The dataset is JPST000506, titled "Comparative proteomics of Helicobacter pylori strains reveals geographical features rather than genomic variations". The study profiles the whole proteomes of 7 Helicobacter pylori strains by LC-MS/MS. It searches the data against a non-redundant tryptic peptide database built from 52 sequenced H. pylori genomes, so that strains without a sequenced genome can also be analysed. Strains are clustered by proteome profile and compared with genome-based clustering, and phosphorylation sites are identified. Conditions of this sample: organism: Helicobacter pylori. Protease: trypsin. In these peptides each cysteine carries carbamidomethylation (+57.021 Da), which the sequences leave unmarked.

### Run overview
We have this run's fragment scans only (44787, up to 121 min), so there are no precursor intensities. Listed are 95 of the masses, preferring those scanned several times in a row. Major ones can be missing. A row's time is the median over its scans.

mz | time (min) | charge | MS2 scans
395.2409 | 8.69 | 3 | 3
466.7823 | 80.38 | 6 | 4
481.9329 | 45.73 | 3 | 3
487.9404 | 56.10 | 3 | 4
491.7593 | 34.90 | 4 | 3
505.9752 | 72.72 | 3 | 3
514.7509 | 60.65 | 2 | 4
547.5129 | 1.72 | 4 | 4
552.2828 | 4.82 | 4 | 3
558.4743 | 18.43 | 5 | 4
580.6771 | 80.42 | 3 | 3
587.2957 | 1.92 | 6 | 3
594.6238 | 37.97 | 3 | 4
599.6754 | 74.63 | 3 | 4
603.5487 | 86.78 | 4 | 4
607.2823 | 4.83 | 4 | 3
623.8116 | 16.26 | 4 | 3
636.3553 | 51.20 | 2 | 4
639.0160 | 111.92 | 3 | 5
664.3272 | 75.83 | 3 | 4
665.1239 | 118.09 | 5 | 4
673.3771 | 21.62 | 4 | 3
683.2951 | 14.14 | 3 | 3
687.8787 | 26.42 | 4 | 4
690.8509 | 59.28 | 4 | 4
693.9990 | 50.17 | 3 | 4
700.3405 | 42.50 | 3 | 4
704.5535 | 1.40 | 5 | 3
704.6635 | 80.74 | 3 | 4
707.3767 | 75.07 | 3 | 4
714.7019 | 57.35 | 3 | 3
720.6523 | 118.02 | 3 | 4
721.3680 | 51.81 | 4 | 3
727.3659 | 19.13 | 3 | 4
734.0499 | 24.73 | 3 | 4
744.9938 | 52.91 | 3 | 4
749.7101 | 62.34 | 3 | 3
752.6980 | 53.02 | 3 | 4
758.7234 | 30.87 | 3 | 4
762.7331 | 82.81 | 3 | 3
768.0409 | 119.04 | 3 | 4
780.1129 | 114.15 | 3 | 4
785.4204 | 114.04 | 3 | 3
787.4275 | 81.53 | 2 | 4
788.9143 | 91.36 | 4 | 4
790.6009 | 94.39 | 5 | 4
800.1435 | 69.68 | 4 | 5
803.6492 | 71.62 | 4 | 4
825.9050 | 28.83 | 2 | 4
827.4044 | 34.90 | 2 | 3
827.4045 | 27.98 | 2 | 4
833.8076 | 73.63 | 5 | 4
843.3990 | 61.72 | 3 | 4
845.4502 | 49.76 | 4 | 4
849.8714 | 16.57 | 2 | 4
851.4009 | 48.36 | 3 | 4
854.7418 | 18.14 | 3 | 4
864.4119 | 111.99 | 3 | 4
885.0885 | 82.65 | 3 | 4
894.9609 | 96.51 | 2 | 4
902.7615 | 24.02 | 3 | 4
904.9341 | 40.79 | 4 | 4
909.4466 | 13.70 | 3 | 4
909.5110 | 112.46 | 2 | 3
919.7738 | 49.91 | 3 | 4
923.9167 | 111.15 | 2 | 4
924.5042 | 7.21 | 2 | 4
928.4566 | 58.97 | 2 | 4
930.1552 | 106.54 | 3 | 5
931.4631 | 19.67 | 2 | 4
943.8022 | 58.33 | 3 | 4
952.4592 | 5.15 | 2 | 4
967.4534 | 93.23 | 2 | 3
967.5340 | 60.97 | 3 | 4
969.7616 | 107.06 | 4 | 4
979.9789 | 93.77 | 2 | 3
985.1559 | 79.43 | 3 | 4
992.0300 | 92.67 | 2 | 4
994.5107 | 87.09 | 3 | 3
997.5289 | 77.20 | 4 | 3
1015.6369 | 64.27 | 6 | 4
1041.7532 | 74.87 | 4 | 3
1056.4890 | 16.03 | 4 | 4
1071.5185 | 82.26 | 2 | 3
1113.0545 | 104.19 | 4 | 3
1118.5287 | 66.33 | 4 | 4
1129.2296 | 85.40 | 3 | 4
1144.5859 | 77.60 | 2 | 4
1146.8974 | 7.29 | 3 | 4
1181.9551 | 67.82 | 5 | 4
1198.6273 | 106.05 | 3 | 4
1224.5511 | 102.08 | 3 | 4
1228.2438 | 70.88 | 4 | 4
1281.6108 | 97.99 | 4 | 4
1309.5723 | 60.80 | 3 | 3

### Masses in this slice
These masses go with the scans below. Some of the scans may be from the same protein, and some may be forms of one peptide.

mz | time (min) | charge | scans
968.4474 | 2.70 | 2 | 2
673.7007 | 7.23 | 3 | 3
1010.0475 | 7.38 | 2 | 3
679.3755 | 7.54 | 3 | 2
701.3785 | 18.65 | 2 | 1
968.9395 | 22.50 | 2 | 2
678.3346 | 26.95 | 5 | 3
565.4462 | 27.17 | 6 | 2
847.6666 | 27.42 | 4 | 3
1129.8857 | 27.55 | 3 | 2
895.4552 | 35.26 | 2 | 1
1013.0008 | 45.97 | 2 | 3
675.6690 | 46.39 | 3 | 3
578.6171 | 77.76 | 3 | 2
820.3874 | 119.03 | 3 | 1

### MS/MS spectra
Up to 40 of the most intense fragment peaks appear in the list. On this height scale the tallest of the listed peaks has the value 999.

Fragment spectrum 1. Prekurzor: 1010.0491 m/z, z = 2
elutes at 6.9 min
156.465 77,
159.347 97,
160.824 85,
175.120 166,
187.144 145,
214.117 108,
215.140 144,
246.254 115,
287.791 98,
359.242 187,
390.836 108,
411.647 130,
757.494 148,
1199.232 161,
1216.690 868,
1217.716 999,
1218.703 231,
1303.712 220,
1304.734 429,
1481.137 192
Fragment annotation: 175.12 = y(1) | 187.14 = a(2) | 215.14 = b(2) | 359.24 = y(3) | 757.49 = y(7)
Best match: TLAGGTTNSPAYQATLLALR - 90%
Protein: HopQ (hopQ, Q3KRX2)

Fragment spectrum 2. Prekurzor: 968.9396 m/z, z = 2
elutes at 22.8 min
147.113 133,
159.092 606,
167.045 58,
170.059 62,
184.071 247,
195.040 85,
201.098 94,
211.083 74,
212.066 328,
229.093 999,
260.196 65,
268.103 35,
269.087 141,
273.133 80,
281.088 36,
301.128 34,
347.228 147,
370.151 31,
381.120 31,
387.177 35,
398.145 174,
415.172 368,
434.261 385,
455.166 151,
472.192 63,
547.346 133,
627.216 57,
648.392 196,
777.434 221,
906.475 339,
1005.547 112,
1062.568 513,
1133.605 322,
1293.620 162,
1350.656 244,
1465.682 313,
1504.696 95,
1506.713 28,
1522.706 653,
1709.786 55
Fragment annotation: 147.11 = y(1) | 159.09 = imm. W | 201.10 = a(2) | 211.08 = b(2)-H2O | 212.07 = b(2)-NH3 | 229.09 = b(2) | 260.20 = y(2) | 273.13 = NW-CO internal | 301.13 = NW internal | 347.23 = y(3) | 387.18 = a(3) | 398.15 = b(3)-NH3 | 415.17 = b(3) | 434.26 = y(4) | 455.17 = b(4)-NH3 | 472.19 = b(4) | 547.35 = y(5) | 627.22 = b(6)-NH3 | 648.39 = y(6) | 777.43 = y(7) | 906.48 = y(8) | 1005.55 = y(9) | 1062.57 = y(10) | 1133.61 = y(11) | 1350.66 = y(13) | 1465.68 = y(14) | 1504.70 = y(15)-H2O | 1522.71 = y(15)
Best match: NNWGN[Deamidated]GCAGVEETLSSLK - 99%
Protein: HopQ (hopQ, Q3KRX2)

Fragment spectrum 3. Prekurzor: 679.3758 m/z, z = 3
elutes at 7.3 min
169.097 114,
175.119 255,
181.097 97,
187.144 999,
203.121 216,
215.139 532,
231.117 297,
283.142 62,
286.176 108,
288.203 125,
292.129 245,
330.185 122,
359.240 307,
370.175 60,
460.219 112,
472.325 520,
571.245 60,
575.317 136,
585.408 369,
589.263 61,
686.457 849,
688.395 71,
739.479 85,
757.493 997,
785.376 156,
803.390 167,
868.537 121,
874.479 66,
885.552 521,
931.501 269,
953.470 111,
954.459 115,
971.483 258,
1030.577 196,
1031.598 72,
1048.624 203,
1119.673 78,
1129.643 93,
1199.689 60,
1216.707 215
Fragment annotation: 169.10 = PA internal | 175.12 = y(1) | 187.14 = a(2) | 215.14 = b(2) | 286.18 = b(3) | 288.20 = y(2) | 292.13 = YQ internal | 359.24 = y(3) | 460.22 = PAYQ internal | 472.33 = y(4) | 585.41 = y(5) | 686.46 = y(6) | 739.48 = y(7)-H2O | 757.49 = y(7) | 874.48 = y(17) 2+ | 885.55 = y(8) | 1031.60 = y(9)-NH3 | 1048.62 = y(9) | 1199.69 = y(11)-NH3 | 1216.71 = y(11)
Best match: TLAGGTTQSPAYQATLLALR isolated at M+3 - 99%
Protein: a variant or close relative of HopQ (hopQ, Q3KRX2)

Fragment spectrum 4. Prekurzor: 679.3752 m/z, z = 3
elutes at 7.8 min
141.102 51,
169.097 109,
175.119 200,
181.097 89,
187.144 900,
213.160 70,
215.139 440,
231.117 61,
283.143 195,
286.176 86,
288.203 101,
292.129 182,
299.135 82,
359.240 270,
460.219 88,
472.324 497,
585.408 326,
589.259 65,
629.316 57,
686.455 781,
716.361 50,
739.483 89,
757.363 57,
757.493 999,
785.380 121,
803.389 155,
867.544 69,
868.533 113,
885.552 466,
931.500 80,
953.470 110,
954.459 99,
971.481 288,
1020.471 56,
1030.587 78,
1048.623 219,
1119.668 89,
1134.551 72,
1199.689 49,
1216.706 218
Fragment annotation: 141.10 = PA-CO internal | 169.10 = PA internal | 175.12 = y(1) | 187.14 = a(2) | 215.14 = b(2) | 286.18 = b(3) | 288.20 = y(2) | 292.13 = YQ internal | 359.24 = y(3) | 460.22 = PAYQ internal | 472.32 = y(4) | 585.41 = y(5) | 686.46 = y(6) | 739.48 = y(7)-H2O | 757.49 = y(7) | 867.54 = y(8)-H2O | 868.53 = y(8)-NH3 | 885.55 = y(8) | 1048.62 = y(9) | 1199.69 = y(11)-NH3 | 1216.71 = y(11)
Best match: TLAGGTTQSPAYQATLLALR isolated at M+3 - 99%
Protein: a variant or close relative of HopQ (hopQ, Q3KRX2)

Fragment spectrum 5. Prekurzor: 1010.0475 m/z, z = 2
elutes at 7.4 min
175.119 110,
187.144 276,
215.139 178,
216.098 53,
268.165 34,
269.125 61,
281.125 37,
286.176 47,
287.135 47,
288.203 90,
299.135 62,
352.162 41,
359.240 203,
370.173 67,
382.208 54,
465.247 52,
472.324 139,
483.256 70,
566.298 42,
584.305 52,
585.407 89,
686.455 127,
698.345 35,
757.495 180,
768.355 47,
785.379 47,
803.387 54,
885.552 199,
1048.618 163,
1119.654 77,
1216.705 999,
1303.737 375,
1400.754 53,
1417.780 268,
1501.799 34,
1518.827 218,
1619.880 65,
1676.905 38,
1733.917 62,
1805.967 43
The same precursor as scan 1. The peaks in common include that scan's b(2), y(1), y(3) and y(7).
Fragment annotation: 175.12 = y(1) | 187.14 = a(2) | 215.14 = b(2) | 216.10 = TN internal | 268.17 = b(3)-H2O | 281.13 = NSP-H2O internal | 286.18 = b(3) | 287.14 = AGGT internal | 288.20 = y(2) | 299.14 = NSP internal | 359.24 = y(3) | 370.17 = NSPA internal | 382.21 = b(5)-H2O | 472.32 = y(4) | 483.26 = b(6)-H2O | 584.31 = b(7)-H2O | 585.41 = y(5) | 686.46 = y(6) | 698.35 = b(8)-H2O | 757.50 = y(7) | 785.38 = b(9)-H2O | 803.39 = b(9) | 885.55 = y(8) | 1048.62 = y(9) | 1119.65 = y(10) | 1216.71 = y(11) | 1303.74 = y(12) | 1400.75 = y(13)-NH3 | 1417.78 = y(13) | 1501.80 = y(14)-NH3 | 1518.83 = y(14) | 1619.88 = y(15) | 1676.91 = y(16) | 1733.92 = y(17)
Best match: TLAGGTTNSPAYQATLLALR - 99%
Protein: HopQ (hopQ, Q3KRX2)

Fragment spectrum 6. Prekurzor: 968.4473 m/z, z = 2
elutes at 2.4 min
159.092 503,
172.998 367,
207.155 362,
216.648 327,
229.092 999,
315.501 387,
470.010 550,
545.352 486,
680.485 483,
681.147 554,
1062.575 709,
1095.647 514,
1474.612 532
Fragment annotation: 159.09 = imm. W | 229.09 = b(2) | 1062.58 = y(10)
Best match: NNWGNGCAGVEETLSSLK - 60%; or none of these - 40%
Protein: HopQ (hopQ, Q3KRX2), if the peptide is right

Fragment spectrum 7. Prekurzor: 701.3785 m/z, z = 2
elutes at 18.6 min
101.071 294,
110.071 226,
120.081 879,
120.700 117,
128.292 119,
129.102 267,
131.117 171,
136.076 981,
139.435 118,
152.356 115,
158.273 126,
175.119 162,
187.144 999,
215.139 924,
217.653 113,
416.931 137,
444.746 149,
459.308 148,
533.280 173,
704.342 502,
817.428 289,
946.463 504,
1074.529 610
Fragment annotation: 101.07 = imm. Q | 120.08 = imm. F | 175.12 = y(1) | 187.14 = a(2) | 215.14 = b(2) | 533.28 = y(4) | 704.34 = y(6) | 817.43 = y(7) | 946.46 = y(8) | 1074.53 = y(9)
Best match: TLIQELGNNPFR - 99%
Protein: HopQ (hopQ, Q3KRX2)

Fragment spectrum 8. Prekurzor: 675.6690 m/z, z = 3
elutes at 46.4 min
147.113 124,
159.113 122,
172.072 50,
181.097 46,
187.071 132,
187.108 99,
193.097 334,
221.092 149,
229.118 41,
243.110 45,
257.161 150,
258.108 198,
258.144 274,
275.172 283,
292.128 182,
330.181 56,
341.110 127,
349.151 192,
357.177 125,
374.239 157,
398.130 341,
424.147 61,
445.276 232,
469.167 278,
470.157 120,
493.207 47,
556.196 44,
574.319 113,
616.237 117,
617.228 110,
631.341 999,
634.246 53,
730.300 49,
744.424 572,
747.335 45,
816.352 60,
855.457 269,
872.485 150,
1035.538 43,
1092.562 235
Fragment annotation: 147.11 = y(1) | 159.11 = SV-CO internal | 172.07 = NG internal | 187.07 = GE internal | 187.11 = SV internal | 193.10 = GY-CO internal | 221.09 = GY internal | 243.11 = NGA internal | 257.16 = y(2)-H2O | 258.11 = GEA internal | 258.14 = y(2)-NH3 | 275.17 = y(2) | 292.13 = YQ internal | 341.11 = b(3)-H2O | 349.15 = GYQ internal | 357.18 = GEAV internal | 374.24 = y(3) | 398.13 = b(4)-H2O | 445.28 = y(4) | 469.17 = b(5)-H2O | 470.16 = b(5)-NH3 | 574.32 = y(5) | 616.24 = b(6)-H2O | 631.34 = y(6) | 634.25 = b(6) | 730.30 = b(7)-NH3 | 744.42 = y(7) | 747.34 = b(7) | 816.35 = b(8)-H2O | 855.46 = y(8)-NH3 | 872.49 = y(8) | 1035.54 = y(9) | 1092.56 = y(10)
Best match: EDNGAFLSVGYQIGEAVQK - 99%
Protein: HopQ (hopQ, Q3KRX2)

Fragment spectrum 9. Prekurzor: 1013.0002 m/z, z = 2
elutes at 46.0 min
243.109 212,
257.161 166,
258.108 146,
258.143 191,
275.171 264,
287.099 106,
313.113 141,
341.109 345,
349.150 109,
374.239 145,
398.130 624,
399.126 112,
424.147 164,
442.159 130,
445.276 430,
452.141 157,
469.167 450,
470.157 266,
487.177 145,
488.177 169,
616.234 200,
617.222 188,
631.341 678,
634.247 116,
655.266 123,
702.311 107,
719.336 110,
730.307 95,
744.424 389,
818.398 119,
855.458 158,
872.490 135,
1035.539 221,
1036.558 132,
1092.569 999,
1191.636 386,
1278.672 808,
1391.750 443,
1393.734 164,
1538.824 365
Same neutral mass as scan 8, in a different charge state and at about the same time. Recurring here: scan 8's y(2), y(3), y(4), y(6), y(7), y(8), y(9) and y(10).
Fragment annotation: 243.11 = NGA internal | 257.16 = y(2)-H2O | 258.11 = GEA internal | 258.14 = y(2)-NH3 | 275.17 = y(2) | 287.10 = DNG internal | 341.11 = b(3)-H2O | 349.15 = GYQ internal | 374.24 = y(3) | 398.13 = b(4)-H2O | 399.13 = b(4)-H2O isotope | 445.28 = y(4) | 469.17 = b(5)-H2O | 487.18 = b(5) | 616.23 = b(6)-H2O | 617.22 = b(6)-NH3 | 631.34 = y(6) | 634.25 = b(6) | 730.31 = b(7)-NH3 | 744.42 = y(7) | 855.46 = y(8)-NH3 | 872.49 = y(8) | 1035.54 = y(9) | 1036.56 = y(9) isotope | 1092.57 = y(10) | 1191.64 = y(11) | 1278.67 = y(12) | 1391.75 = y(13) | 1538.82 = y(14)
Best match: EDNGAFLSVGYQIGEAVQK - 99%
Protein: HopQ (hopQ, Q3KRX2)

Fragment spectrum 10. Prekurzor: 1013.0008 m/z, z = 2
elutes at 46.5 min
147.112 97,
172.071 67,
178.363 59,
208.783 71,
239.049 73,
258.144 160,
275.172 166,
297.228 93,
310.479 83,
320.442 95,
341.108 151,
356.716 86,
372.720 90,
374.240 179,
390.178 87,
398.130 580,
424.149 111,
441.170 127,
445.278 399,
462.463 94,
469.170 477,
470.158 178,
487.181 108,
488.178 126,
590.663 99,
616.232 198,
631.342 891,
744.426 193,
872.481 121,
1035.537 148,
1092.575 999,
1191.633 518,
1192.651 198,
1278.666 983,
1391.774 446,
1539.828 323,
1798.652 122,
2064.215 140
The same precursor as scan 9. Recurring here: that scan's y(6), y(7), y(8), y(9), y(10), y(11), y(12) and y(13).
Fragment annotation: 147.11 = y(1) | 172.07 = NG internal | 258.14 = y(2)-NH3 | 275.17 = y(2) | 341.11 = b(3)-H2O | 374.24 = y(3) | 390.18 = NGAF internal | 398.13 = b(4)-H2O | 445.28 = y(4) | 469.17 = b(5)-H2O | 470.16 = b(5)-NH3 | 487.18 = b(5) | 616.23 = b(6)-H2O | 631.34 = y(6) | 744.43 = y(7) | 872.48 = y(8) | 1035.54 = y(9) | 1092.58 = y(10) | 1191.63 = y(11) | 1192.65 = y(11) isotope | 1278.67 = y(12) | 1391.77 = y(13)
Best match: EDNGAFLSVGYQIGEAVQK - 99%
Protein: HopQ (hopQ, Q3KRX2)

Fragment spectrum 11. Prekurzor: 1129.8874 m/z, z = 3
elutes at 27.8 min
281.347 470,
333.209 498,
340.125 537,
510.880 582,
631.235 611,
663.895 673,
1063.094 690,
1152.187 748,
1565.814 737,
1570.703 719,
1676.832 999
Fragment annotation: 340.13 = b(3) | 1570.70 = b(28) 2+ | 1676.83 = y(14)
Best match: DSHHAAQHGMELGVKIPTINTNYYSFLDTK - 60%; or none of these - 40%
Protein: HopQ (hopQ, Q3KRX2), if the peptide is right

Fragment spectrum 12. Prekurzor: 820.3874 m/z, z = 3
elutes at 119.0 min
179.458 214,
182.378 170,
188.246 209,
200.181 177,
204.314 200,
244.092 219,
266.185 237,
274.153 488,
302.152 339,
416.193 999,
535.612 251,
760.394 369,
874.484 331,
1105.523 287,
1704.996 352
Fragment annotation: 302.15 = MGI internal | 416.19 = b(4)
Best match: NMGIISSQTNNGAMNGFGVQAGYK - 60%; or none of these - 40%
Protein: a variant or close relative of HopQ (hopQ, Q3KRX2), if the peptide is right

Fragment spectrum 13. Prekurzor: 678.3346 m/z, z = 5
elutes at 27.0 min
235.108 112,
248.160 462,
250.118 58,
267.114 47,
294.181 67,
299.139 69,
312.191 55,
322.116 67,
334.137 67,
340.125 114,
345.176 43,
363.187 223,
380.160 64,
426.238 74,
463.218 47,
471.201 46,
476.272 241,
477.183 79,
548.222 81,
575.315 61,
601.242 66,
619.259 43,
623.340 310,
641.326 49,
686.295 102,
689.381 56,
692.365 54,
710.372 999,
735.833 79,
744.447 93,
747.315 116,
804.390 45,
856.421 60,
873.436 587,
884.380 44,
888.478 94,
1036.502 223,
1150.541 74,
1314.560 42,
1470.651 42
Fragment annotation: 235.11 = SF internal | 248.16 = y(2) | 294.18 = IPT-H2O internal | 312.19 = IPT internal | 322.12 = b(3)-H2O | 340.13 = b(3) | 345.18 = y(3)-H2O | 363.19 = y(3) | 426.24 = PTIN internal | 463.22 = SFLD internal | 471.20 = b(9) 2+ | 476.27 = y(4) | 477.18 = b(4) | 548.22 = b(5) | 601.24 = b(11) 2+ | 619.26 = b(6) | 623.34 = y(5) | 641.33 = PTINTN internal | 686.30 = b(13) 2+ | 692.37 = y(6)-H2O | 710.37 = y(6) | 735.83 = b(14) 2+ | 747.32 = b(7) | 856.42 = b(16) 2+ | 873.44 = y(7) | 884.38 = b(8) | 1036.50 = y(8) | 1150.54 = y(9) | 1314.56 = b(12) | 1470.65 = b(14)
Best match: DSHHAAQHGMELGVKIPTINTNYYSFLDTK - 99%
Protein: HopQ (hopQ, Q3KRX2)

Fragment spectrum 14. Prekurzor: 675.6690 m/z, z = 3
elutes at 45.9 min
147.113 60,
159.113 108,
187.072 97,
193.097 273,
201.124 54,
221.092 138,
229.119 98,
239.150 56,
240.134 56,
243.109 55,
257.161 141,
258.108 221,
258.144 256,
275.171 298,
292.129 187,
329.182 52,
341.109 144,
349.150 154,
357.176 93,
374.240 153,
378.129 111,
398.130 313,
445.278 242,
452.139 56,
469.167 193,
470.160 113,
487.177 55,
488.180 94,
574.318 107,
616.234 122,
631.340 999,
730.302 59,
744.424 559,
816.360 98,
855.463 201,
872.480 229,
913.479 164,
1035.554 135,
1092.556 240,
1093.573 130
Same precursor as scan 8. Recurring here: scan 8's y(2), y(3), y(4), y(5), y(6), y(7), y(8) and y(9).
Fragment annotation: 147.11 = y(1) | 187.07 = GE internal | 193.10 = GY-CO internal | 201.12 = LS internal | 221.09 = GY internal | 243.11 = NGA internal | 257.16 = y(2)-H2O | 258.11 = GEA internal | 258.14 = y(2)-NH3 | 275.17 = y(2) | 292.13 = YQ internal | 341.11 = b(3)-H2O | 349.15 = GYQ internal | 357.18 = GEAV internal | 374.24 = y(3) | 398.13 = b(4)-H2O | 445.28 = y(4) | 469.17 = b(5)-H2O | 487.18 = b(5) | 574.32 = y(5) | 616.23 = b(6)-H2O | 631.34 = y(6) | 730.30 = b(7)-NH3 | 744.42 = y(7) | 855.46 = y(8)-NH3 | 872.48 = y(8) | 1035.55 = y(9)
Best match: EDNGAFLSVGYQIGEAVQK - 99%
Protein: HopQ (hopQ, Q3KRX2)

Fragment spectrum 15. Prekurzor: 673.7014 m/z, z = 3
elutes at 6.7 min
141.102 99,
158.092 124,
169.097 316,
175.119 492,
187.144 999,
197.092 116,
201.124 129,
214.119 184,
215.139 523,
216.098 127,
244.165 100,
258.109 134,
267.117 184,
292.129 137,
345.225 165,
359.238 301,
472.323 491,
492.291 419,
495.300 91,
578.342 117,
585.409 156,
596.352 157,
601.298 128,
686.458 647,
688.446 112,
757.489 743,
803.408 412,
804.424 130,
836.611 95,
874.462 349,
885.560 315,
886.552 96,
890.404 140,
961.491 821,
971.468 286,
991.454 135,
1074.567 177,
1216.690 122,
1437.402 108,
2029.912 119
The same neutral mass as scan 1, in a different charge state and at about the same time. The peaks in common include that scan's b(2), y(1), y(3) and y(7).
Fragment annotation: 141.10 = PA-CO internal | 158.09 = y(1)-NH3 | 169.10 = PA internal | 175.12 = y(1) | 187.14 = a(2) | 215.14 = b(2) | 216.10 = TN internal | 292.13 = YQ internal | 359.24 = y(3) | 472.32 = y(4) | 585.41 = y(5) | 686.46 = y(6) | 757.49 = y(7) | 803.41 = b(9) | 804.42 = b(9) isotope | 885.56 = y(8) | 886.55 = y(8) isotope | 971.47 = b(11) | 1216.69 = y(11)
Best match: TLAGGTTNSPAYQATLLALR - 99%
Protein: HopQ (hopQ, Q3KRX2)

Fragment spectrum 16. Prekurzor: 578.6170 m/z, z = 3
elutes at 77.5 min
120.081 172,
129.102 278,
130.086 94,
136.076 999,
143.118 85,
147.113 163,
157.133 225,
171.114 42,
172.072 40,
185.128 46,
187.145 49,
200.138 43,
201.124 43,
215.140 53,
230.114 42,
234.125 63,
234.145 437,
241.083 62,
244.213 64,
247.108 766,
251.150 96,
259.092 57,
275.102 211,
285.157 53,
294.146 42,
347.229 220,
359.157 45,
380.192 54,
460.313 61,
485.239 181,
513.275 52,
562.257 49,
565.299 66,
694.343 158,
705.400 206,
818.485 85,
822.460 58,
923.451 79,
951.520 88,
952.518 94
Fragment annotation: 129.10 = y(1)-H2O | 130.09 = y(1)-NH3 | 136.08 = imm. Y | 147.11 = y(1) | 201.12 = LS internal | 234.15 = y(2) | 241.08 = EE-H2O internal | 247.11 = a(2) | 251.15 = IH internal | 259.09 = EE internal | 275.10 = b(2) | 347.23 = y(3) | 380.19 = EIH internal | 460.31 = y(4) | 951.52 = y(8) | 952.52 = y(8) isotope
Best match: [Gln->pyro-Glu]-QYEEIHEAYQILSK - 99%
Protein: HopQ (hopQ, Q3KRX2)

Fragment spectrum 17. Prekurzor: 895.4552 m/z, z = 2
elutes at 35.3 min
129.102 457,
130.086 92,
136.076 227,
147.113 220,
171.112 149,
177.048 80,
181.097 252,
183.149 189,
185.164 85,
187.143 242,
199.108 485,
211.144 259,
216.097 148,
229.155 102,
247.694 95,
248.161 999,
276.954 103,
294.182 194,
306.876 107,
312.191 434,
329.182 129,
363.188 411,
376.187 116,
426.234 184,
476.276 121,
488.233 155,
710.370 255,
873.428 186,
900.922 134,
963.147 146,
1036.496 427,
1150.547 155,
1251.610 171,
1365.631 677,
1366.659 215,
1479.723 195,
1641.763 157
Relative to scan 13, the neutral mass is about 1597.74 Da lighter. Recurring here: that scan's y(2), y(3), y(4), y(6), y(7), y(8) and y(9).
Fragment annotation: 129.10 = y(1)-H2O | 130.09 = y(1)-NH3 | 136.08 = imm. Y | 147.11 = y(1) | 171.11 = PT-CO internal | 181.10 = PT-H2O internal | 183.15 = a(2) | 199.11 = PT internal | 211.14 = b(2) | 216.10 = NT internal | 248.16 = y(2) | 294.18 = b(3)-H2O | 312.19 = b(3) | 329.18 = TIN internal | 363.19 = y(3) | 376.19 = FLD internal | 426.23 = PTIN internal | 476.28 = y(4) | 710.37 = y(6) | 873.43 = y(7) | 1036.50 = y(8) | 1150.55 = y(9) | 1365.63 = y(11)
Best match: IPTINTNYYSFLDTK - 99%
Protein: HopQ (hopQ, Q3KRX2)

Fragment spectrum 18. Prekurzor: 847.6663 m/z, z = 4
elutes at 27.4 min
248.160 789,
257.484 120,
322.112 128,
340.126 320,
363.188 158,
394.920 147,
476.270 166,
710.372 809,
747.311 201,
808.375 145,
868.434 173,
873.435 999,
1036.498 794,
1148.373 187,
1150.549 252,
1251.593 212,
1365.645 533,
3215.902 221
Same neutral mass as scan 13, in a different charge state and at about the same time. The peaks in common include that scan's b(7), y(2), y(3), y(4), y(6), y(7), y(8) and y(9).
Fragment annotation: 248.16 = y(2) | 322.11 = b(3)-H2O | 340.13 = b(3) | 363.19 = y(3) | 476.27 = y(4) | 710.37 = y(6) | 747.31 = b(7) | 873.44 = y(7) | 1036.50 = y(8) | 1150.55 = y(9) | 1251.59 = y(10) | 1365.65 = y(11)
Best match: DSHHAAQHGMELGVKIPTINTNYYSFLDTK - 90%
Protein: HopQ (hopQ, Q3KRX2)

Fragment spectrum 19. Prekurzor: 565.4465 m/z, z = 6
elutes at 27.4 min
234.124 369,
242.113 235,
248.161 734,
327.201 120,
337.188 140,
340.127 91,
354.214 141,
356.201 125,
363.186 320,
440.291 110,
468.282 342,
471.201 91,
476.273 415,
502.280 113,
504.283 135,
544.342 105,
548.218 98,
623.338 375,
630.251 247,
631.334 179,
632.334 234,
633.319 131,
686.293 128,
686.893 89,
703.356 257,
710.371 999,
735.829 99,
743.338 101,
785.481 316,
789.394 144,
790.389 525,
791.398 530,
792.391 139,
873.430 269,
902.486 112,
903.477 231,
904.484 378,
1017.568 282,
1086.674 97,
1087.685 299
The same neutral mass as scan 18, in a different charge state and at about the same time. Recurring here: that scan's b(3), y(2), y(3), y(4), y(6) and y(7).
Fragment annotation: 248.16 = y(2) | 340.13 = b(3) | 363.19 = y(3) | 440.29 = KIPT internal | 471.20 = b(9) 2+ | 476.27 = y(4) | 548.22 = b(5) | 623.34 = y(5) | 686.29 = b(13) 2+ | 710.37 = y(6) | 735.83 = b(14) 2+ | 790.39 = y(13) 2+ | 873.43 = y(7)
Best match: DSHHAAQHGMELGVKIPTINTNYYSFLDTK - 90%
Protein: HopQ (hopQ, Q3KRX2)

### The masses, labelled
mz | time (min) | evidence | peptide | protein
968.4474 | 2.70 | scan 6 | NNWGNGCAGVEETLSSLK (uncertain) | hopQ, if the peptide is right
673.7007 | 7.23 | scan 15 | TLAGGTTNSPAYQATLLALR | hopQ
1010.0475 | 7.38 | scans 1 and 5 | TLAGGTTNSPAYQATLLALR | hopQ
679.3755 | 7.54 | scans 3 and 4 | TLAGGTTQSPAYQATLLALR isolated at M+3 | a variant or close relative of hopQ
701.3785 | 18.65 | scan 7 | TLIQELGNNPFR | hopQ
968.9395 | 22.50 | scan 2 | NNWGN[Deamidated]GCAGVEETLSSLK | hopQ
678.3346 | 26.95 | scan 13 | DSHHAAQHGMELGVKIPTINTNYYSFLDTK | hopQ
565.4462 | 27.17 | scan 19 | DSHHAAQHGMELGVKIPTINTNYYSFLDTK | hopQ
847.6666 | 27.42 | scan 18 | DSHHAAQHGMELGVKIPTINTNYYSFLDTK | hopQ
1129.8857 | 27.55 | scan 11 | DSHHAAQHGMELGVKIPTINTNYYSFLDTK (uncertain) | hopQ, if the peptide is right
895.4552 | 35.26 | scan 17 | IPTINTNYYSFLDTK | hopQ
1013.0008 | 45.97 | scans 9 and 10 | EDNGAFLSVGYQIGEAVQK | hopQ
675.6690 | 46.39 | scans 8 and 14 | EDNGAFLSVGYQIGEAVQK | hopQ
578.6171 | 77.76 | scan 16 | [Gln->pyro-Glu]-QYEEIHEAYQILSK | hopQ
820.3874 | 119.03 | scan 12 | NMGIISSQTNNGAMNGFGVQAGYK (uncertain) | a variant or close relative of hopQ, if the peptide is right

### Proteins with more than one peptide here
- Scans 1, 2, 3, 4, 5, 7, 8, 9, 10, 13, 14, 15, 16, 17, 18 and 19: 8 peptides of HopQ (hopQ, Q3KRX2) or of its close relatives. Scans 6, 11 and 12 may belong here too.